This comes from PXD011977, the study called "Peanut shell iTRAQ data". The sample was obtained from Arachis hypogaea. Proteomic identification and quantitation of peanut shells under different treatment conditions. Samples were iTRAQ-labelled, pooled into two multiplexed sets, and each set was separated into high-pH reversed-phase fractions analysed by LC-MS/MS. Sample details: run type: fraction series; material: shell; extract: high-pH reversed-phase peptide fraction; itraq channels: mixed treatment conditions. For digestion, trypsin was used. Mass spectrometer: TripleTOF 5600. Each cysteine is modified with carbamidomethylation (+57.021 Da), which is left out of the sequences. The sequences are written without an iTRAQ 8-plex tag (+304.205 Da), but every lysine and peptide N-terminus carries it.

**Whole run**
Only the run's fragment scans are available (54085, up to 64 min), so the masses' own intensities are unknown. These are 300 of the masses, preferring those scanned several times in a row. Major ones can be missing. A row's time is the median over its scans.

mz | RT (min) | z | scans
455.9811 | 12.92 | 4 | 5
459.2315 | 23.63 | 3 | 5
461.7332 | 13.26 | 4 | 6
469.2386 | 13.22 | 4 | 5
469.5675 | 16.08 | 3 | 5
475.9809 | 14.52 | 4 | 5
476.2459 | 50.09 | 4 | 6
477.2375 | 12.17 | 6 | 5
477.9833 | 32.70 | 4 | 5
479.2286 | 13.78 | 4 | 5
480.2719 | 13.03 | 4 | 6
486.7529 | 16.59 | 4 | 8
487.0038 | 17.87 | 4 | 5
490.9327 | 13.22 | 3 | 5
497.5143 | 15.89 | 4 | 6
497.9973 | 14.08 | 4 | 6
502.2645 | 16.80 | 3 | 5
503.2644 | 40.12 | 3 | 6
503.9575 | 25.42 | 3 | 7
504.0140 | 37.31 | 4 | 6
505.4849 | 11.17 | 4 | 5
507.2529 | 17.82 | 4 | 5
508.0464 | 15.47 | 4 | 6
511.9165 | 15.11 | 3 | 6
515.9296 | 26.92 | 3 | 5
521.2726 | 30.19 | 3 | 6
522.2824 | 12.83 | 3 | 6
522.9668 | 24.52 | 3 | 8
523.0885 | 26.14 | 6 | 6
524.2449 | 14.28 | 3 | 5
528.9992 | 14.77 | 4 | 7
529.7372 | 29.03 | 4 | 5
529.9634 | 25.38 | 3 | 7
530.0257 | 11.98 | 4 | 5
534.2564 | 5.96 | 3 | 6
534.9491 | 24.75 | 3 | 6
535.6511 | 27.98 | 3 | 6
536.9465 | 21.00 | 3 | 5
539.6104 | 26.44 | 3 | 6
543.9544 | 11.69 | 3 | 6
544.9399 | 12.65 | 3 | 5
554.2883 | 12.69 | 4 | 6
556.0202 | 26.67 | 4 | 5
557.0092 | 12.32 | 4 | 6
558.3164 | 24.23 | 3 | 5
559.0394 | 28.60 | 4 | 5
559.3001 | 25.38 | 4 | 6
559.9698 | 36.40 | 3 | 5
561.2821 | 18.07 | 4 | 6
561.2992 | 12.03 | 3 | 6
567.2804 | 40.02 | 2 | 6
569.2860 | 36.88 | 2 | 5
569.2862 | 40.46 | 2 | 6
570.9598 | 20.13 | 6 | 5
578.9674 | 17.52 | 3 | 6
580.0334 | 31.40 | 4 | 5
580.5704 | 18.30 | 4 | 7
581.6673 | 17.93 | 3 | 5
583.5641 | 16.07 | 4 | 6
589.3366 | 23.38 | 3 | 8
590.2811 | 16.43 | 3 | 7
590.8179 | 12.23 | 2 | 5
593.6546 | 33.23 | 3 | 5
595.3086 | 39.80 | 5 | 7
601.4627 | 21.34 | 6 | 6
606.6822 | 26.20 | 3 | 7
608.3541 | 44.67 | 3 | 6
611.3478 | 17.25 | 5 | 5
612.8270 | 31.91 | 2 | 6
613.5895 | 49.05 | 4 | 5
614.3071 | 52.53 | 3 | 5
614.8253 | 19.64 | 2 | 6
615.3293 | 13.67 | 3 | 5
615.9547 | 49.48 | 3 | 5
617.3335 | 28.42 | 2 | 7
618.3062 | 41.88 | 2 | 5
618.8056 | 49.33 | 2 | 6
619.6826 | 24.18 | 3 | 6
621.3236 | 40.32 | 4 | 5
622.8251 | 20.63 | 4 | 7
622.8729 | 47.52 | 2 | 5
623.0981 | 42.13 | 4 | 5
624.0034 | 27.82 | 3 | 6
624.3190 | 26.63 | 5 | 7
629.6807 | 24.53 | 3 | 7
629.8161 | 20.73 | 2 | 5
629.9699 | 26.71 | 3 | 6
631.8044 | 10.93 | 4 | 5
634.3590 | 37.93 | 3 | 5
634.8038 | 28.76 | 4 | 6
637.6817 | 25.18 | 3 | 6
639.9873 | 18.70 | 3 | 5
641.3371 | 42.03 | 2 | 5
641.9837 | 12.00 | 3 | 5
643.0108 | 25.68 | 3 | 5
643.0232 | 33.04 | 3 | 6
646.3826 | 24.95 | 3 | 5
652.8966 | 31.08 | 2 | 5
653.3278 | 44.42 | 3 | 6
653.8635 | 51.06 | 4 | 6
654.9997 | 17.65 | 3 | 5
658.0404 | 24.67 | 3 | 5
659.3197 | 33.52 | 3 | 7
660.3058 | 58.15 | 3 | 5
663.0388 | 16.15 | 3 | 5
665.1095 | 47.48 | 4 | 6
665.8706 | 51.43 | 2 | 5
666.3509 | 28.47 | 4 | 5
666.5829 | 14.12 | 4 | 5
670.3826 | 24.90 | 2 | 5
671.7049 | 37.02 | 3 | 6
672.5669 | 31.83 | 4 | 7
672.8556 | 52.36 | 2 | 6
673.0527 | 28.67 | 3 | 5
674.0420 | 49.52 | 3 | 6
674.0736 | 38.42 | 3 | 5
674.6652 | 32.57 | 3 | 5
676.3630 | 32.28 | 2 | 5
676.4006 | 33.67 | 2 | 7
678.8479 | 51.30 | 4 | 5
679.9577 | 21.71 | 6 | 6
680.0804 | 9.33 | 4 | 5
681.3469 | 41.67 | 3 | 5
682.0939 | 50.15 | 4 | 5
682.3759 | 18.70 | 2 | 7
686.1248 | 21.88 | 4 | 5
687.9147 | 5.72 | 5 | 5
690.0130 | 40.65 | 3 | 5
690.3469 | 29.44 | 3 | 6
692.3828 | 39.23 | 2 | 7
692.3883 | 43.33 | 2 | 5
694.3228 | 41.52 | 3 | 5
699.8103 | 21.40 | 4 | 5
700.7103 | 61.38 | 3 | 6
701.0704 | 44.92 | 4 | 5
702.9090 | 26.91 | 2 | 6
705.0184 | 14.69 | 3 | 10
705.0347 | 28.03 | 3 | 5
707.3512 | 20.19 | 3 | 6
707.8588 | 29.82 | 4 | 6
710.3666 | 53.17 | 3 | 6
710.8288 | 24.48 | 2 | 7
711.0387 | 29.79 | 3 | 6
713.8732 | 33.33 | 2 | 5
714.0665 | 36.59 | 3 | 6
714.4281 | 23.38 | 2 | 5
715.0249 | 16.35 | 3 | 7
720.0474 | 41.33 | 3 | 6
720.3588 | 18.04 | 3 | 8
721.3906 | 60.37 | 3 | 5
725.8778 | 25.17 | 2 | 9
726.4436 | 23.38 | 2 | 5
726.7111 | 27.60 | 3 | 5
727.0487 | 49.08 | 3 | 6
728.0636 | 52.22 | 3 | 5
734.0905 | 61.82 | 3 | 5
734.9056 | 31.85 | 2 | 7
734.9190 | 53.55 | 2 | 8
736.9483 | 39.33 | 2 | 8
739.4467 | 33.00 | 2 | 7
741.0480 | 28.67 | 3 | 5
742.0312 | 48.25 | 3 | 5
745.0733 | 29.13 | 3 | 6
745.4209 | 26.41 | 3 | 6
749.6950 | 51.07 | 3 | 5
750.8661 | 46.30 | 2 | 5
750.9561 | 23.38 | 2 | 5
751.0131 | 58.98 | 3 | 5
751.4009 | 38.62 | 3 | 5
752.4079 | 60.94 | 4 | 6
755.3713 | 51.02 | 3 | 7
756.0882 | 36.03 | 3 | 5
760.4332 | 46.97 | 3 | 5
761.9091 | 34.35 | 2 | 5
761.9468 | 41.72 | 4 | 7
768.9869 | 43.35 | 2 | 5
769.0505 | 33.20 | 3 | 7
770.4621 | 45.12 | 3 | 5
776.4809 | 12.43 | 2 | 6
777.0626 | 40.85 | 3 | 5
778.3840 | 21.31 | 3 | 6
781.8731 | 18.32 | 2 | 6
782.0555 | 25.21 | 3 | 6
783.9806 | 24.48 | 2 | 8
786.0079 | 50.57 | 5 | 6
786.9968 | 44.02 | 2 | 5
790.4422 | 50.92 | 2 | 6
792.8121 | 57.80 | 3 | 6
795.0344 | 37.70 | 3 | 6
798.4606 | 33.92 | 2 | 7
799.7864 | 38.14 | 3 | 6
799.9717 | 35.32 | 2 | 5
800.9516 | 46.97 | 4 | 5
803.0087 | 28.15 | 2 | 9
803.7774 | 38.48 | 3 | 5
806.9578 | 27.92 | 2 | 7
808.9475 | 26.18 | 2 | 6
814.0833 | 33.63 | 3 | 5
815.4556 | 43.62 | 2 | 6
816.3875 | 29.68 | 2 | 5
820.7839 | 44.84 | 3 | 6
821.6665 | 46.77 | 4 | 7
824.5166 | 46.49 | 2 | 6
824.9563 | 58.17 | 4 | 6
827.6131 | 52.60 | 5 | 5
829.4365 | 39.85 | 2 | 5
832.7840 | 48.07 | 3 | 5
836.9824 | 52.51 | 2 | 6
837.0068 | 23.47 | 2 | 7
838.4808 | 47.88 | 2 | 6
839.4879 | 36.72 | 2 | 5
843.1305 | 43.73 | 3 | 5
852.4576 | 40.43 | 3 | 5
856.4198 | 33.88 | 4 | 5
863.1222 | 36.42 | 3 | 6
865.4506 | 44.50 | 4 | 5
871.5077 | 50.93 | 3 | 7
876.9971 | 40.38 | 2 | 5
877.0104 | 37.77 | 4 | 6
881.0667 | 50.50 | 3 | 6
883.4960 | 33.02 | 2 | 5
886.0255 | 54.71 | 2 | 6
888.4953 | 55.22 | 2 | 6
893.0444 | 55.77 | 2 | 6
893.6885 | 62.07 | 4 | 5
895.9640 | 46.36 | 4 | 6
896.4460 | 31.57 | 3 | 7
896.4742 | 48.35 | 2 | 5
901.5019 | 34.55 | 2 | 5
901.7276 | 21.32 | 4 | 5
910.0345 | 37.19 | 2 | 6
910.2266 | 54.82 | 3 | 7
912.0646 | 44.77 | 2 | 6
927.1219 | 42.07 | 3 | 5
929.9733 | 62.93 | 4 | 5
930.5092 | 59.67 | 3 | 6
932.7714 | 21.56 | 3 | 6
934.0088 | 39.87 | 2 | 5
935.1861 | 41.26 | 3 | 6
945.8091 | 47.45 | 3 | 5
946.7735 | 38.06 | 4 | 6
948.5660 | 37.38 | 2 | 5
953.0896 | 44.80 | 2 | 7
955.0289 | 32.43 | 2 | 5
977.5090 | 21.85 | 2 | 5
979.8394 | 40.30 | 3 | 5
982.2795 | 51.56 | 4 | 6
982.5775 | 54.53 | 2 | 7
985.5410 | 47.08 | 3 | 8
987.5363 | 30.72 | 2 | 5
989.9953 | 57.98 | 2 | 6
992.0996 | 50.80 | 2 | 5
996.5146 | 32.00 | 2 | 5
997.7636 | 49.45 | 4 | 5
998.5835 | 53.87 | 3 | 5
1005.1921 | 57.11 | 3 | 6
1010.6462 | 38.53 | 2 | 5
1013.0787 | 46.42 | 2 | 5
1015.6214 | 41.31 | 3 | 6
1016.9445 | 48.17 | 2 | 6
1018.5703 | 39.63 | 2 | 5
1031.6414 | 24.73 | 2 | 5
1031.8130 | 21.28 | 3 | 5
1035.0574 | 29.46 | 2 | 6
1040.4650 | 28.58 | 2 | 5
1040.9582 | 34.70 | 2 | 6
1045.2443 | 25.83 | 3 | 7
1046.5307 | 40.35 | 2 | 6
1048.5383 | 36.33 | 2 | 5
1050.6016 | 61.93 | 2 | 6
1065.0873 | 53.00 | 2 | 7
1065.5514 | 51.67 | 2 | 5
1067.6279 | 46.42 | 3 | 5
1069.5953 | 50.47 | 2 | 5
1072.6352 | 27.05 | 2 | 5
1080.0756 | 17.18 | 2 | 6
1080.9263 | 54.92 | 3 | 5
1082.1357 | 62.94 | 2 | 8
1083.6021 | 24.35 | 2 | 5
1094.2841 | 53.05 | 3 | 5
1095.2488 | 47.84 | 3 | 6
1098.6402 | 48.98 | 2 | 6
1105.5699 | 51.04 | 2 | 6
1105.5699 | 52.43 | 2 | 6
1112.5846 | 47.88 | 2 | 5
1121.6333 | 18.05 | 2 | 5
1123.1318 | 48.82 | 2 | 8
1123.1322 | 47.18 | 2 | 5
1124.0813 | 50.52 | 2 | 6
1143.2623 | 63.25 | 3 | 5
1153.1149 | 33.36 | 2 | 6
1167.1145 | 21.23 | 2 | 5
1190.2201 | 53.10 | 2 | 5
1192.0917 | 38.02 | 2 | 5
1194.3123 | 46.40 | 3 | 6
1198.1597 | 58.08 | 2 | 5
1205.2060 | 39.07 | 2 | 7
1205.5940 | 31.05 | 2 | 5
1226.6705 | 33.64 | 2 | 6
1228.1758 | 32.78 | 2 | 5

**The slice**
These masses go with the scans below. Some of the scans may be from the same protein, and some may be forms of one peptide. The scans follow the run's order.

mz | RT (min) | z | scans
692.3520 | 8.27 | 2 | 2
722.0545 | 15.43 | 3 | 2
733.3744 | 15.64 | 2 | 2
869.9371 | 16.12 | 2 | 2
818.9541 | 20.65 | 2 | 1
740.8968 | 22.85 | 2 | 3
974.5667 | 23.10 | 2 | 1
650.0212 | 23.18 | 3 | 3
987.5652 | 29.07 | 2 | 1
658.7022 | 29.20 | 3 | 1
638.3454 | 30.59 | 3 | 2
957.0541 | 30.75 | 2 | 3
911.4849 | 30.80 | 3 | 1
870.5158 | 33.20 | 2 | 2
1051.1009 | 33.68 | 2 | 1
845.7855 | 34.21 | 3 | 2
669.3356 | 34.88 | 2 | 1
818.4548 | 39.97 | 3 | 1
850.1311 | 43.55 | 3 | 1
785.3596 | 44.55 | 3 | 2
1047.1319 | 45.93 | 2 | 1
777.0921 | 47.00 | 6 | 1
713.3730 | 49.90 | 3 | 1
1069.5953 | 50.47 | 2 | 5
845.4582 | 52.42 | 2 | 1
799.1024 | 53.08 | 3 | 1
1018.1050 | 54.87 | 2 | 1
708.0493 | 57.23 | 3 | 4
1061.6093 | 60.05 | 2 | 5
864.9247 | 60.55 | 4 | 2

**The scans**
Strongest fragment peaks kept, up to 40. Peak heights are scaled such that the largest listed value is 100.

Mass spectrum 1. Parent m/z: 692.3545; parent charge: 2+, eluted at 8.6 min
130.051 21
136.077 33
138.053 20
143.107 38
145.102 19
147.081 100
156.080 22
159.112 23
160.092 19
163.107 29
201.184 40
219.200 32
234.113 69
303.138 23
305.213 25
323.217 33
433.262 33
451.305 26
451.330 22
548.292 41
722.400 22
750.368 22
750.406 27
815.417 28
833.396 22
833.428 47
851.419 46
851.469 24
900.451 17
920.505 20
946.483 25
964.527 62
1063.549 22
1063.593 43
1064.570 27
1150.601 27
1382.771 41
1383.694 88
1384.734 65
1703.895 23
Peak labels:
130.051,y1-NH3
234.113,y2
305.213,intact tag
548.292,b2
722.400,a4
750.406,b4
833.428,b5-H2O
964.527,b6
1063.593,b7
Leading candidate: QDTTTLVSSQ
Match probability: 0.99

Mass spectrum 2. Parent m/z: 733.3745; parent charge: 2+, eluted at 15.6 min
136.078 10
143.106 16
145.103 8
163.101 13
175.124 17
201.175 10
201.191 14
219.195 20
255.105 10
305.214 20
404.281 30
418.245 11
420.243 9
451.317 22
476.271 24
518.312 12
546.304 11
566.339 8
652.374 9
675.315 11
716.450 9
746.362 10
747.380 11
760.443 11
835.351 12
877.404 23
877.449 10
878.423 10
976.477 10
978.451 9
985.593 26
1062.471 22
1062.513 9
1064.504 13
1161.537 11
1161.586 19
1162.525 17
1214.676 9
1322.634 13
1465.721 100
Peak labels:
305.214,intact tag
404.281,b1
760.443,b4
835.351,y7
1062.471,y9
Leading candidate: VNLEMEAAER
Match probability: 0.90

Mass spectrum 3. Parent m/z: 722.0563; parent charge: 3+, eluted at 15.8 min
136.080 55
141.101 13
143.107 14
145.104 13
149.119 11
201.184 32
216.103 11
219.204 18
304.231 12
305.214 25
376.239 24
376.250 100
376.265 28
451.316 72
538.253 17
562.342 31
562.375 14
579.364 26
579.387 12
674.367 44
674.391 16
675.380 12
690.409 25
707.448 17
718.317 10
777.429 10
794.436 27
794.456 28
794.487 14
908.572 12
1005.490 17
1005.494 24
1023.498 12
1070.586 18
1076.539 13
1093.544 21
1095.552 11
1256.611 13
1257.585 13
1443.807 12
Peak labels:
376.250,b1
451.316,y1
562.342,y2-NH3
579.387,y2
674.367,b4
690.409,y3-NH3
707.448,y3
777.429,y4-NH3
794.456,y4
1005.494,b8-NH3
1076.539,b9-NH3
1093.544,b9
1256.611,b10
Leading candidate: APSNFGGSAYLSQQK via the M+1 peak
Match probability: 0.85
Next best: APSN[Deamidated]FGGSAYLSQQK, 0.15
A deamidated peptide is hard to tell from a heavier isotope of the unmodified one.

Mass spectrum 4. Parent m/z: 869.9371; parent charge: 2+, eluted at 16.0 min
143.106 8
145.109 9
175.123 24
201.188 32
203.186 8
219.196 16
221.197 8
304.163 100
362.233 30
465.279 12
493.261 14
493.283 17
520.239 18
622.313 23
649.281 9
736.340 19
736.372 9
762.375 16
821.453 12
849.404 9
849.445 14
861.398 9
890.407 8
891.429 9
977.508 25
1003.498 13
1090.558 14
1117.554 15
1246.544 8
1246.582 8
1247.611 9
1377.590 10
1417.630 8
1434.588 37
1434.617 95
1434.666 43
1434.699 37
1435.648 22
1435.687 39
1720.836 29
Peak labels:
304.163,y2
362.233,b1
465.279,a2
493.261,y8-H2O 2+
493.283,b2
520.239,y4
622.313,b3
649.281,y5
736.372,b4
762.375,y6
821.453,a5
849.445,b5
890.407,y7
977.508,b6
1003.498,y8
1117.554,y9
1246.582,y10
1435.687,b10
Leading candidate: GMENLQLETDER
Match probability: 0.99

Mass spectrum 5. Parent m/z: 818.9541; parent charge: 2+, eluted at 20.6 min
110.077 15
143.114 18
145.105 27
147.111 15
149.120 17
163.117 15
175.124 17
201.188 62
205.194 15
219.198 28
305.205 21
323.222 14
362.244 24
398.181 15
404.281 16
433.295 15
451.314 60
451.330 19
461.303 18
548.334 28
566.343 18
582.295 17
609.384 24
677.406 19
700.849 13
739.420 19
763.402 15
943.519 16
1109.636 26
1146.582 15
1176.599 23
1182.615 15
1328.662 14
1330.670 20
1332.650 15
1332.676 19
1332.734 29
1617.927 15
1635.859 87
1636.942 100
Peak labels:
451.314,y1
461.303,b2
548.334,b3
566.343,y2
943.519,b6
1176.599,y8
Leading candidate: GVSFTFGADK
Match probability: 0.98

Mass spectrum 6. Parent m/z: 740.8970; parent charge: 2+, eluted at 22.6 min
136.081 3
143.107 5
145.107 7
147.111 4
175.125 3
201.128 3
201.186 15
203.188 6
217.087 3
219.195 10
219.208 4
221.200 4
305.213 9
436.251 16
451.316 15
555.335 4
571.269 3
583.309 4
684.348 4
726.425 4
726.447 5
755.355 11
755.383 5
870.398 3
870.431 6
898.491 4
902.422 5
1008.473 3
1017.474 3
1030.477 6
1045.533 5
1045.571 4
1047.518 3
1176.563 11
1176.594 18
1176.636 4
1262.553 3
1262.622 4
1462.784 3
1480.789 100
Peak labels:
305.213,intact tag
436.251,b1
451.316,y1
555.335,a2
726.447,y3
755.383,b4
898.491,y5
902.422,b5
1030.477,b6
1045.571,y6
Leading candidate: MFGDFQK
Match probability: 0.98

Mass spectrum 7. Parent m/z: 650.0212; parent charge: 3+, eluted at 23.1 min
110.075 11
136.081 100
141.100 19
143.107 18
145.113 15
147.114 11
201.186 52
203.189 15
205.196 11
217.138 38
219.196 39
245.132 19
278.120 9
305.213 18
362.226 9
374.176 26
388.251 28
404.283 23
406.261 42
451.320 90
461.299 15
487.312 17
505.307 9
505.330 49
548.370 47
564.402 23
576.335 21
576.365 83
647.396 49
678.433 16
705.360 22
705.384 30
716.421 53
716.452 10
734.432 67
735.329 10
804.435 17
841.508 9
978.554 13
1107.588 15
Peak labels:
305.213,intact tag
406.261,b1
451.320,y1
487.312,b2-H2O
505.330,b2
548.370,a3
564.402,y2
576.365,b3
647.396,b4
678.433,y3
716.421,b5-H2O
734.432,b5
841.508,y4
978.554,b7
1107.588,b8
Leading candidate: TVAASPFEYNLK
Match probability: 0.99

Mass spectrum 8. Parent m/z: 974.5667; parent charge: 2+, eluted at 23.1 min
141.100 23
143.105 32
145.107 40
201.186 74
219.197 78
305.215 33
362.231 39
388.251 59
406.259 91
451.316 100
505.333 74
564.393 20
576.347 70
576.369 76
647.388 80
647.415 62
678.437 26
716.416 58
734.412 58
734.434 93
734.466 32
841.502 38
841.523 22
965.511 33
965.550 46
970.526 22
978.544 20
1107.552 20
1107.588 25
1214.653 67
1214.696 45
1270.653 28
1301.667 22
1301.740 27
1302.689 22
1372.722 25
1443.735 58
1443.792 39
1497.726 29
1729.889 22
Same neutral mass as scan 7, at another charge and at about the same time. Recurring here: that scan's b3, b5, b7, b8, y1, y2, y3 and y4.
Peak labels:
406.259,b1
451.316,y1
505.333,b2
564.393,y2
576.369,b3
647.415,b4
678.437,y3
716.416,b5-H2O
734.434,b5
841.502,y4
965.550,precursor-H2O 2+
970.526,y5
978.544,b7
1107.588,b8
1214.653,y7
1270.653,b9
1372.722,y9
1443.792,y10
Leading candidate: TVAASPFEYNLK
Match probability: 0.99

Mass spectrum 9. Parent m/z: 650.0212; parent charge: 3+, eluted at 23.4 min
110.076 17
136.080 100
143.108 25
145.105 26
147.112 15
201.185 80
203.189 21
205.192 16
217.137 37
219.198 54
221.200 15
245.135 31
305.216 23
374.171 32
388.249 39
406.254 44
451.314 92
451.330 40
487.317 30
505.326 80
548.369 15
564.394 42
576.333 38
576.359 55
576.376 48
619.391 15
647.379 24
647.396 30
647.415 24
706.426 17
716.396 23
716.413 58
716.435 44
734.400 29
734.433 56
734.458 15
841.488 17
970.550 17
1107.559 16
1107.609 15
Same precursor as scan 7 and at about the same time. The peaks in common include scan 7's b1, b2, b3, b4, b5, b8, y1 and y2.
Peak labels:
406.254,b1
451.314,y1
487.317,b2-H2O
505.326,b2
548.369,a3
564.394,y2
576.359,b3
647.396,b4
716.435,b5-H2O
734.433,b5
841.488,y4
970.550,y5
1107.609,b8
Leading candidate: TVAASPFEYNLK
Match probability: 0.99

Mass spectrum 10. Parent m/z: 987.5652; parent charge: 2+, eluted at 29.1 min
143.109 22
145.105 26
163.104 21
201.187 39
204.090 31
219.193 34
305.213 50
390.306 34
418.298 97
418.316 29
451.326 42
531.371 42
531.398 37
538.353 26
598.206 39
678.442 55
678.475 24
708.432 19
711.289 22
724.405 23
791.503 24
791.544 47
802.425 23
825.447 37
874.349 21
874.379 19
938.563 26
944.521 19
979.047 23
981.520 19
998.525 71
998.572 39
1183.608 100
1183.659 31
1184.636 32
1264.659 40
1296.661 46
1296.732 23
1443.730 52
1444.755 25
Peak labels:
305.213,intact tag
390.306,a1
418.298,b1
531.371,b2
678.442,b3
791.544,b4
802.425,y7
979.047,precursor-NH3 2+
981.520,y9-NH3
998.525,y9
1183.608,y11
1443.730,y13
Leading candidate: IIFIGQPVNSQVAQR
Match probability: 0.90

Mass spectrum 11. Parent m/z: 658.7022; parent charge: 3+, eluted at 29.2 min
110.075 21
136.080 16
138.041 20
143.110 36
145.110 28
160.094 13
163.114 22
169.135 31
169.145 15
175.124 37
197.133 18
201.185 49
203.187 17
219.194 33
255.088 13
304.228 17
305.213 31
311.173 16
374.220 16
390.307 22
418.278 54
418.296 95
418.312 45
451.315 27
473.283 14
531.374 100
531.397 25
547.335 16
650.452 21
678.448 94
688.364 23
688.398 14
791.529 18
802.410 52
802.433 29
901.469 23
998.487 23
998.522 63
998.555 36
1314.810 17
The same neutral mass as scan 10, at another charge and at about the same time. Recurring here: that scan's b1, b2, b3, b4, y7 and y9.
Peak labels:
305.213,intact tag
374.220,y3
390.307,a1
418.296,b1
473.283,y4
531.374,b2
650.452,a3
678.448,b3
688.364,y6
791.529,b4
802.410,y7
901.469,y8
998.522,y9
Leading candidate: IIFIGQPVNSQVAQR
Match probability: 0.99

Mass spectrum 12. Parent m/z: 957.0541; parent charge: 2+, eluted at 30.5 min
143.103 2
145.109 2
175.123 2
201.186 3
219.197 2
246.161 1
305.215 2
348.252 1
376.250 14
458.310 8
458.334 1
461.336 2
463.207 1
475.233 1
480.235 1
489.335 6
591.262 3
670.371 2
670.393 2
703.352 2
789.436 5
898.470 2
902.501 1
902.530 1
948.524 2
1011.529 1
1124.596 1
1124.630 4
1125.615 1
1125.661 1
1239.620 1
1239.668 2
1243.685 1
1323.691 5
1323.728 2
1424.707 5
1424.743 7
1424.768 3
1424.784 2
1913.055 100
Peak labels:
348.252,a1
376.250,b1
458.310,y4
461.336,a2
489.335,b2
670.393,y6
789.436,b5
898.470,y8
902.530,b6
948.524,precursor-NH3 2+
1124.630,y10
1239.668,y11
1243.685,b9
1323.728,b10-NH3
1424.743,y13
Leading candidate: AIGQDLLNNPDLVAR
Match probability: 0.99

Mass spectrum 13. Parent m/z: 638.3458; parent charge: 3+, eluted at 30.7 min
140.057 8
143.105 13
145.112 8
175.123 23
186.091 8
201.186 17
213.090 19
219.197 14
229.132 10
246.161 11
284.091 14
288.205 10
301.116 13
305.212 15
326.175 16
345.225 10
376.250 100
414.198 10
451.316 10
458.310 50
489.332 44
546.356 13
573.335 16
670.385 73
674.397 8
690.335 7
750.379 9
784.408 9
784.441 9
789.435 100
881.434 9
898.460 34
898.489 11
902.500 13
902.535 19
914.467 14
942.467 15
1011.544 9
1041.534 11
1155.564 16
The same neutral mass as scan 12, at another charge and at about the same time. Shared peaks include that scan's b1, b2, b5, b6, y4, y6 and y8.
Peak labels:
229.132,y2-NH3
246.161,y2
301.116,GQD internal
305.212,intact tag
345.225,y3
376.250,b1
414.198,IGQD internal
458.310,y4
489.332,b2
546.356,b3
573.335,y5
670.385,y6
784.441,y7
789.435,b5
881.434,y8-NH3
898.460,y8
902.535,b6
1011.544,y9
Leading candidate: AIGQDLLNNPDLVAR
Match probability: 0.99

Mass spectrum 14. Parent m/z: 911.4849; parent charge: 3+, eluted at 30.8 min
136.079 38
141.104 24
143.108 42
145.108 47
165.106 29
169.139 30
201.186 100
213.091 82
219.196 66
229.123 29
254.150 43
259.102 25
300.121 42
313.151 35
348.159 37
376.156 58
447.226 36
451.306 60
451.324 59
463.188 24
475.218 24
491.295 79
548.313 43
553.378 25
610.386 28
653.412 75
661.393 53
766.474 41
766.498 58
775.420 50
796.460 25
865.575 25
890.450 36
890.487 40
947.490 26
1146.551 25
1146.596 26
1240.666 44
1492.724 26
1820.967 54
Peak labels:
300.121,SPD internal
451.324,y1
475.218,PDYV internal
491.295,b1
548.313,b2
653.412,y3
661.393,b3
766.498,y4
865.575,y5
890.450,b5
947.490,b6
1146.596,b8
1492.724,b11
Leading candidate: WGLNN[Deamidated]GQACVSPDYVITTK
Match probability: 0.90
Next best: WGLN[Deamidated]NGQACVSPDYVITTK, 0.10
Localization is not certain.

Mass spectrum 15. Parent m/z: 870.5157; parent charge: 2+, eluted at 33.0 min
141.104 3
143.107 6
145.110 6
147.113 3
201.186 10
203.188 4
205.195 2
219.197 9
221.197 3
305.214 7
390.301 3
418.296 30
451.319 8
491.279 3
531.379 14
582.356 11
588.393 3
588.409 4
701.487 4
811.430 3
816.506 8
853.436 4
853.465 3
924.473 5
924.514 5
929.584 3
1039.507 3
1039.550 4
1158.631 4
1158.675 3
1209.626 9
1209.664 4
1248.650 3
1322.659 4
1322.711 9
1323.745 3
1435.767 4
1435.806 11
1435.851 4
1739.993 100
Peak labels:
305.214,intact tag
390.301,a1
418.296,b1
451.319,y1
531.379,b2
582.356,y2
588.409,b3
701.487,b4
811.430,y4
816.506,b5
924.514,y5
929.584,b6
1039.550,y6
1158.675,b8
1209.664,y8
1322.711,y9
Leading candidate: IIGIDINDMK
Match probability: 0.99

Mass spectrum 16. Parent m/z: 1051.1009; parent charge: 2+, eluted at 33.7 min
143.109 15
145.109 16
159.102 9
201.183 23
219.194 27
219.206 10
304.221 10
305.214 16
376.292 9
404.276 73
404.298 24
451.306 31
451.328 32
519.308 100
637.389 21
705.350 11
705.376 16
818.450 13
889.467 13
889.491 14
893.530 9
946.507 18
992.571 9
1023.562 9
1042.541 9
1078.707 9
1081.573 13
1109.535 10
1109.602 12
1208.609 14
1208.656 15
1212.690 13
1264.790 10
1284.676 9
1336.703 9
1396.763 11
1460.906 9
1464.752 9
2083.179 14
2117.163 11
Peak labels:
305.214,intact tag
376.292,a1
404.276,b1
519.308,b2
1396.763,y9
Leading candidate: VDSVLQRETGNFK
Match probability: 0.45

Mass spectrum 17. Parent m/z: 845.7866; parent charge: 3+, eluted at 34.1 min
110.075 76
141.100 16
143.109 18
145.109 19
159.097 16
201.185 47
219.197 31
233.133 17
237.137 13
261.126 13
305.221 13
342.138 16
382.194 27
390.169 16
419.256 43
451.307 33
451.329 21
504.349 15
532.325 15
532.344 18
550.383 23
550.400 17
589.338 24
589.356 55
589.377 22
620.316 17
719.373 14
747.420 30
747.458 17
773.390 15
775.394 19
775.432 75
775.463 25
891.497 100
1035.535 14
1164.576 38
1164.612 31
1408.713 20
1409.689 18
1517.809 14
Peak labels:
419.256,b1
451.307,y1
504.349,a2
532.344,b2
550.383,y2
589.356,b3
773.390,b10 2+
775.432,b4
891.497,y5
1035.535,b6
1164.612,b7
1408.713,b9
Leading candidate: NLGWPYEPFHVPEDVK
Match probability: 0.99

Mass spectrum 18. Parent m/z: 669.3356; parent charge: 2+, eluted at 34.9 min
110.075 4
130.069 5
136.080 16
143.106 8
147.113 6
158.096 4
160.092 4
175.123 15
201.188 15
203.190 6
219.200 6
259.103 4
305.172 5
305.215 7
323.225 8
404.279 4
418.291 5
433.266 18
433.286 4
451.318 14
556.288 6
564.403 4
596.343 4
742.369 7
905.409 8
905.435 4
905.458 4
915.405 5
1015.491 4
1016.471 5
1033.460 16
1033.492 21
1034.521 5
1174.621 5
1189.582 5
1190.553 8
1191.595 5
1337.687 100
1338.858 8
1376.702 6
Peak labels:
305.215,intact tag
433.266,b1
556.288,y4
596.343,b2
742.369,y5
905.435,y6
Leading candidate: QYWSFFR
Match probability: 0.60

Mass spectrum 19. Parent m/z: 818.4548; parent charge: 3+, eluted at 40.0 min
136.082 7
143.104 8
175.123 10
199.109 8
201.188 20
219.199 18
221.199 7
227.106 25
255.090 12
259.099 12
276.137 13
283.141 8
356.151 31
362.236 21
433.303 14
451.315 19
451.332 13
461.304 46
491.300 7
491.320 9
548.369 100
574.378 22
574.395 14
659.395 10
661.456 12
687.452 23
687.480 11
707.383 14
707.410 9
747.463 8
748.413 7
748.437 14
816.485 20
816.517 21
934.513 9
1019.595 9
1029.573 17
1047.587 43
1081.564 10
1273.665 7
Peak labels:
491.320,b2
659.395,b4-H2O
707.383,y6
748.437,b5
934.513,y8
1081.564,y9
Leading candidate: SVVSAPIASGQAFNIGNYVVR
Match probability: 0.90

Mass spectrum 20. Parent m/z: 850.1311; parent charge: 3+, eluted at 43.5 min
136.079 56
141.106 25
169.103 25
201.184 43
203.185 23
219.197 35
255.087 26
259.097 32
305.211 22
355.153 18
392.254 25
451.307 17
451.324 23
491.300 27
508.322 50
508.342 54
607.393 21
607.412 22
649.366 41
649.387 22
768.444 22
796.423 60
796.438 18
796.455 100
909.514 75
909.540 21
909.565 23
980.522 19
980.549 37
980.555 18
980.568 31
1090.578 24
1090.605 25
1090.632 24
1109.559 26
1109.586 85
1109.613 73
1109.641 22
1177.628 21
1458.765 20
Peak labels:
305.211,intact tag
451.324,y1
508.342,y2
607.412,y3
649.387,b4
796.455,b5
909.540,b6
980.568,b7
1090.605,y8
1109.613,b8
1177.628,y9
1458.765,b11
Leading candidate: SVTGFLAEVYSPAADEVGK
Match probability: 0.99

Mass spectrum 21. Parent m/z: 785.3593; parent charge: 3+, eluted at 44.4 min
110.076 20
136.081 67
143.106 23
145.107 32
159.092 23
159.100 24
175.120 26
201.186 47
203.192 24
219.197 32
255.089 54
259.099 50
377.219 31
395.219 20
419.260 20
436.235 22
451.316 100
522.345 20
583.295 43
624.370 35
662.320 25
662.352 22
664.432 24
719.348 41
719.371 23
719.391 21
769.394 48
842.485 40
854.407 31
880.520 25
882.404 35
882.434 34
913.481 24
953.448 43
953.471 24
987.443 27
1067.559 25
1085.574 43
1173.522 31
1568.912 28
Peak labels:
159.092,Imm-W
175.120,y1
419.260,b1
436.235,y3
583.295,y4
662.352,b3
719.371,b4
769.394,y5
882.434,b5
953.471,b6
987.443,y7
1173.522,y9
Leading candidate: NQDGYAVEADSMWFFNR
Match probability: 0.99

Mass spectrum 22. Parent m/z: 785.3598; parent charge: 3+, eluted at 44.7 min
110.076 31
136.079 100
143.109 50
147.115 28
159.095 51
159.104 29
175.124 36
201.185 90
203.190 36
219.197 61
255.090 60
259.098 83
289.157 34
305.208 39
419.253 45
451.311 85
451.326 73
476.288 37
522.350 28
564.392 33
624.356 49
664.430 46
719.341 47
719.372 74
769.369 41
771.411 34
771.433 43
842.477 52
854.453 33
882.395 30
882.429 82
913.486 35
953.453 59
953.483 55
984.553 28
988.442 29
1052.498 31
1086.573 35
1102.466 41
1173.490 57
Same precursor as scan 21 and at about the same time. The peaks in common include that scan's b1, b4, b5 and b6.
Peak labels:
289.157,y2
305.208,intact tag
419.253,b1
719.372,b4
769.369,y5
882.429,b5
953.453,b6
1102.466,y8
1173.490,y9
Leading candidate: NQDGYAVEADSMWFFNR
Match probability: 0.90

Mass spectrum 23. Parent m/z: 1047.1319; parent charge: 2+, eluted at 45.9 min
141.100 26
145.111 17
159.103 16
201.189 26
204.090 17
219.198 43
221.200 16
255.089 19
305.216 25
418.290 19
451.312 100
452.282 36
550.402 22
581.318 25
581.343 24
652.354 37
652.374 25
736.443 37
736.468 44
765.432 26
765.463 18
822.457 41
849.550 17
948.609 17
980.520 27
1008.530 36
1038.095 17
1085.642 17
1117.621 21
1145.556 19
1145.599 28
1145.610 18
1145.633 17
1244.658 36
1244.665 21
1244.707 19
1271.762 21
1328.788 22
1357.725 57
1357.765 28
Peak labels:
451.312,y1
452.282,b1
581.318,b2
652.354,b3
736.468,y3
765.432,b4
822.457,b5
849.550,y4
948.609,y5
1008.530,b6
1038.095,precursor-H2O 2+
1145.610,b7
1244.665,b8
1271.762,y7
1328.788,y8
1357.765,b9
Leading candidate: FEALGWHVIWVK
Match probability: 0.99

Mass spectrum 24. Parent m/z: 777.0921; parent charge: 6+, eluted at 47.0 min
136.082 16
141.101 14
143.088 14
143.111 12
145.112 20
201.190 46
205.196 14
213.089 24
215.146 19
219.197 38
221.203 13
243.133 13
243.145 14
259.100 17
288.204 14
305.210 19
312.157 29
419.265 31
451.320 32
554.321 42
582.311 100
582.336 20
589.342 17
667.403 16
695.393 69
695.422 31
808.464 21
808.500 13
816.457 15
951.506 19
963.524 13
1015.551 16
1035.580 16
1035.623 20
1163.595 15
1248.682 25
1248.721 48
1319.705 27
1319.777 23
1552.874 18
Peak labels:
305.210,intact tag
312.157,PDV internal
451.320,y1
554.321,a3
582.311,b3
589.342,y8 2+
667.403,a4
695.393,b4
808.500,b5
951.506,b13 2+
1035.623,y6
1248.721,y9
1319.777,y10
Leading candidate: GGYIISDNSSGNKPDVILIGTGSELEIAAAAGEEIRK
Match probability: 0.45
Next best: GGYIISDNSSGNKPDVILIGTGSELEIAAAAGEELRK, 0.45
Leucine and isoleucine cannot be told apart here.

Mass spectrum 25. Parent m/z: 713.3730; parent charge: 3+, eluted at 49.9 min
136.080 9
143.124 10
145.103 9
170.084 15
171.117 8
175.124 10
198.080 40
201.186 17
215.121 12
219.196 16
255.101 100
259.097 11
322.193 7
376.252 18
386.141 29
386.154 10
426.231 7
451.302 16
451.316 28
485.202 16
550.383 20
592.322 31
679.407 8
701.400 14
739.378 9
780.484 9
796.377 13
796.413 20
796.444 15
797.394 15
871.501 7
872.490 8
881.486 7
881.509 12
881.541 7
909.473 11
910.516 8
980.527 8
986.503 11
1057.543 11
Peak labels:
376.252,b1
592.322,b3
701.400,y6
796.413,b5
871.501,y8
980.527,b7
1057.543,y10
Leading candidate: ATDFGLATADGINLLEGR
Match probability: 0.90

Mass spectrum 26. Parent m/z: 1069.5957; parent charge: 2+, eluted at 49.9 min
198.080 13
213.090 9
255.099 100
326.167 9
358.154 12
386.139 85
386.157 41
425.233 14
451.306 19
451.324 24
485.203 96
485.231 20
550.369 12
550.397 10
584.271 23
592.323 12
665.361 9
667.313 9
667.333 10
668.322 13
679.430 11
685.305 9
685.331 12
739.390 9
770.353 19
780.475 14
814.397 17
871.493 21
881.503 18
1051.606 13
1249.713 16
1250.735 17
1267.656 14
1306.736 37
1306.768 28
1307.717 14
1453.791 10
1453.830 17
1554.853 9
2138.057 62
Peak labels:
592.323,b3
739.390,b4
871.493,y8
1267.656,b10
Leading candidate: ATDFGLATADGINLLEGR
Match probability: 0.60

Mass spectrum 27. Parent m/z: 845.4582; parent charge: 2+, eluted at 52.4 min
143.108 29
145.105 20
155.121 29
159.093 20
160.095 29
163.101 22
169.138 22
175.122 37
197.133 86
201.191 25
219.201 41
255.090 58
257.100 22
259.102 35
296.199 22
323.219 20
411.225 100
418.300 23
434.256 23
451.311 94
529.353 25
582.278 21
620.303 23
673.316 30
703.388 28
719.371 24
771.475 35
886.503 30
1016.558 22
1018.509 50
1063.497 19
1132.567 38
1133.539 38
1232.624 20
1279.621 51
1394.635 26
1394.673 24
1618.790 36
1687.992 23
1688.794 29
Peak labels: none made
Leading candidate: no confident match

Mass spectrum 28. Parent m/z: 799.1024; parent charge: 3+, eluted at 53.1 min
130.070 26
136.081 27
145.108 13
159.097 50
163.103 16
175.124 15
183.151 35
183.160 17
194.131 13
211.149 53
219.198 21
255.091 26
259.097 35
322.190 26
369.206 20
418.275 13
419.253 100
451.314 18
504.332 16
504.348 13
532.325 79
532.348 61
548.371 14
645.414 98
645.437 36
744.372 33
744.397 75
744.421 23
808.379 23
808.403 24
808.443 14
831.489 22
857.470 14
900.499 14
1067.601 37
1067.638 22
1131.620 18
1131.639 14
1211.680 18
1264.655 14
Peak labels:
322.190,y2
419.253,b1
504.348,a2
532.348,b2
645.414,b3
744.397,y6-CH4SO
808.403,y6
831.489,b4
1131.620,y9
1211.680,y11-CH4SO
Leading candidate: NILWSTTGSPLIPLM[Oxidation]EFR
Match probability: 0.90

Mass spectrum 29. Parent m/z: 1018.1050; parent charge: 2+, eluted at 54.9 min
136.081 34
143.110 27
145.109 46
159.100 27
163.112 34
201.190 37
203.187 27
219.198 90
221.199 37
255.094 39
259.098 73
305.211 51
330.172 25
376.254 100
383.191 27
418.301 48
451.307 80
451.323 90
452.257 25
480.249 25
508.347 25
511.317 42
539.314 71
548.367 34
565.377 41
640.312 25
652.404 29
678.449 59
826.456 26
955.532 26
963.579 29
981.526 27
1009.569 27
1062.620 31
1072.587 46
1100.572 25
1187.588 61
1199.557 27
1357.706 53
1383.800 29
Peak labels:
376.254,b1
451.323,y1
511.317,a2
539.314,b2
652.404,b3
678.449,y3
826.456,b5
955.532,b6-H2O
963.579,y6
1009.569,precursor-NH3 2+
1072.587,b7
1357.706,b10
1383.800,y10
Leading candidate: AYLSSFVDAVLNK
Match probability: 0.99

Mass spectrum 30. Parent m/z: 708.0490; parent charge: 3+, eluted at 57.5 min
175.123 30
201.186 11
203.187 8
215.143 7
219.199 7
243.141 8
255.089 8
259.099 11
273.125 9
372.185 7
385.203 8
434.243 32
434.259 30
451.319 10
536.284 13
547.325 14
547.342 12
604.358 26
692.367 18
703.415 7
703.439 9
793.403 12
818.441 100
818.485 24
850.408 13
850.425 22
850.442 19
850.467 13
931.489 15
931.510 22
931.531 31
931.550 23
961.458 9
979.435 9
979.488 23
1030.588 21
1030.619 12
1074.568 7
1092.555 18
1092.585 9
Peak labels:
273.125,y2-NH3
372.185,y3-NH3
434.259,b1
536.284,y4
547.342,b2
604.358,b3
692.367,y6
703.439,b4
818.441,b5
850.442,y8
931.531,b6
961.458,y9-H2O
979.488,y9
1030.619,b7
1074.568,y10-H2O
1092.555,y10
Leading candidate: ELGVDLVIEGTGVFVDR
Match probability: 0.99

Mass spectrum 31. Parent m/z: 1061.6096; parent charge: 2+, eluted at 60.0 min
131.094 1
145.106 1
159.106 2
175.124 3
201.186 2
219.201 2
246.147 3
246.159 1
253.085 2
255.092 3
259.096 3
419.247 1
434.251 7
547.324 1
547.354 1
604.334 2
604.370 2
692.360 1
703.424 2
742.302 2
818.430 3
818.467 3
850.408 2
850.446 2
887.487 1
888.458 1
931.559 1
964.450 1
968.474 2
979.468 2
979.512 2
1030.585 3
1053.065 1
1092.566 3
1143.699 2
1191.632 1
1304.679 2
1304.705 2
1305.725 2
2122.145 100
Same neutral mass as scan 30, at another charge, but 3 min later. The peaks in common include that scan's b1, b3, b4, y6, y8, y9 and y10.
Peak labels:
434.251,b1
604.370,b3
692.360,y6
703.424,b4
818.467,b5
850.446,y8
931.559,b6
979.468,y9
1053.065,precursor-NH3 2+
1092.566,y10
1143.699,b8
1191.632,y11
1304.705,y12
Leading candidate: ELGVDLVIEGTGVFVDR
Match probability: 0.99

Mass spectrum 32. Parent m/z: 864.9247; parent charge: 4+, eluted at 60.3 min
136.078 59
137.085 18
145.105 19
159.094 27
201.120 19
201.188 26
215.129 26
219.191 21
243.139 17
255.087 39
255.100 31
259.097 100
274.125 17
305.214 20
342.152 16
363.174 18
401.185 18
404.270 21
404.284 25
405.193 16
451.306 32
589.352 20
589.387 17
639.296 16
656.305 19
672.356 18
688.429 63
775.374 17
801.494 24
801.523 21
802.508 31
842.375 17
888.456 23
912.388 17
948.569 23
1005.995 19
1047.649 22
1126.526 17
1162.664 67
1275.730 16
Peak labels: none made
Leading candidate: no peptide assigned

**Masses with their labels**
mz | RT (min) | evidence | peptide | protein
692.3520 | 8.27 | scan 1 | QDTTTLVSSQ | signal peptidase I (A0A445DXM4)
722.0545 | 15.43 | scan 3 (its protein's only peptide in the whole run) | APSNFGGSAYLSQQK via the M+1 peak | Glycosyltransferase (A0A445EH98) (rests on one peptide)
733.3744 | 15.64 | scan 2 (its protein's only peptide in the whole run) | VNLEMEAAER | Clp R domain-containing protein (A0A444X5V2) (rests on one peptide)
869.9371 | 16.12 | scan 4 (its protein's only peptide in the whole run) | GMENLQLETDER | non-specific serine/threonine protein kinase (A0A445EP82) (rests on one peptide)
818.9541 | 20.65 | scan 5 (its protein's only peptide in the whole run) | GVSFTFGADK | Serine/threonine-protein phosphatase (A0A444ZZ88) (rests on one peptide)
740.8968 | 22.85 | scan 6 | MFGDFQK | transketolase (A0A445BDQ8)
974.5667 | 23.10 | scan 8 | TVAASPFEYNLK | La protein (A0A444X700)
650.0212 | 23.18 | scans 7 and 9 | TVAASPFEYNLK | La protein (A0A444X700)
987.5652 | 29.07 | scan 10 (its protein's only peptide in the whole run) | IIFIGQPVNSQVAQR | ATP-dependent Clp protease proteolytic subunit (A0A445A8R5) (rests on one peptide)
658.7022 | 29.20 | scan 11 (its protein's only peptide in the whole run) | IIFIGQPVNSQVAQR | ATP-dependent Clp protease proteolytic subunit (A0A445A8R5) (rests on one peptide)
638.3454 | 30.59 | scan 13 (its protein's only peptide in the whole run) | AIGQDLLNNPDLVAR | chitinase (A0A445EU47) (rests on one peptide)
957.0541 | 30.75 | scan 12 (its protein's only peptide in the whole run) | AIGQDLLNNPDLVAR | chitinase (A0A445EU47) (rests on one peptide)
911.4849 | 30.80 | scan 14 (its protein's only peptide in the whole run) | WGLNN[Deamidated]GQACVSPDYVITTK (site uncertain) | Aldehyde dehydrogenase (A0A445C9X6) (rests on one peptide)
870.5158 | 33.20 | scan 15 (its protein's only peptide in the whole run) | IIGIDINDMK | Enoyl reductase (ER) domain-containing protein (A0A445A7D5) (rests on one peptide)
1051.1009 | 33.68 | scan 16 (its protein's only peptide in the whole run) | VDSVLQRETGNFK (only a guess) | non-specific serine/threonine protein kinase (A0A445EEF5), if the peptide is right (rests on one peptide)
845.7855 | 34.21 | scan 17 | NLGWPYEPFHVPEDVK | transketolase (A0A445BDQ8)
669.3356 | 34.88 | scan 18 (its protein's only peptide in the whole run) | QYWSFFR (uncertain) | Methyltransferase (A0A445CCX5), if the peptide is right (rests on one peptide)
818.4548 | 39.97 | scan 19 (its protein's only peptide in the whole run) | SVVSAPIASGQAFNIGNYVVR | Peptidase A1 domain-containing protein (A0A445BTN3) (rests on one peptide)
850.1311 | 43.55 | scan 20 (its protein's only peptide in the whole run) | SVTGFLAEVYSPAADEVGK | RNA helicase (A0A445CN09) (rests on one peptide)
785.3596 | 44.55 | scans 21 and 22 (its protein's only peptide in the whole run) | NQDGYAVEADSMWFFNR | Purple acid phosphatase (A0A445A6R5) (rests on one peptide)
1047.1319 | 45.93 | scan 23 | FEALGWHVIWVK | transketolase (A0A445BDQ8)
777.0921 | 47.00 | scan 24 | GGYIISDNSSGNKPDVILIGTGSELEIAAAAGEEIRK (I or L uncertain) | transketolase (A0A445BDQ8)
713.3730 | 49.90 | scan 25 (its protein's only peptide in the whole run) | ATDFGLATADGINLLEGR | Lon protease homolog 2, peroxisomal (A0A445ES65) (rests on one peptide)
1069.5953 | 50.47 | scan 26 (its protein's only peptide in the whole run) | ATDFGLATADGINLLEGR (uncertain) | Lon protease homolog 2, peroxisomal (A0A445ES65), if the peptide is right (rests on one peptide)
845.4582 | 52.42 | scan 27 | unlabelled | -
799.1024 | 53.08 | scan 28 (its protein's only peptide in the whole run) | NILWSTTGSPLIPLM[Oxidation]EFR | UspA domain-containing protein (A0A445E443) (rests on one peptide)
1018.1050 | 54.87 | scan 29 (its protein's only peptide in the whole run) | AYLSSFVDAVLNK | Disease resistance RPP13-like protein 1 (A0A445E866) (rests on one peptide)
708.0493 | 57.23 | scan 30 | ELGVDLVIEGTGVFVDR | Glyceraldehyde-3-phosphate dehydrogenase (F8UX79)
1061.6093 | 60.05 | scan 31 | ELGVDLVIEGTGVFVDR | Glyceraldehyde-3-phosphate dehydrogenase (F8UX79)
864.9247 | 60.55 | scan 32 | unlabelled | -

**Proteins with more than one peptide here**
- Scans 6, 17, 23 and 24: 4 peptides of transketolase (Ahy_A09g041769, A0A445BDQ8). These scans cover residues 296-307, 368-383, 481-487 and 628-664 of its 754 residues.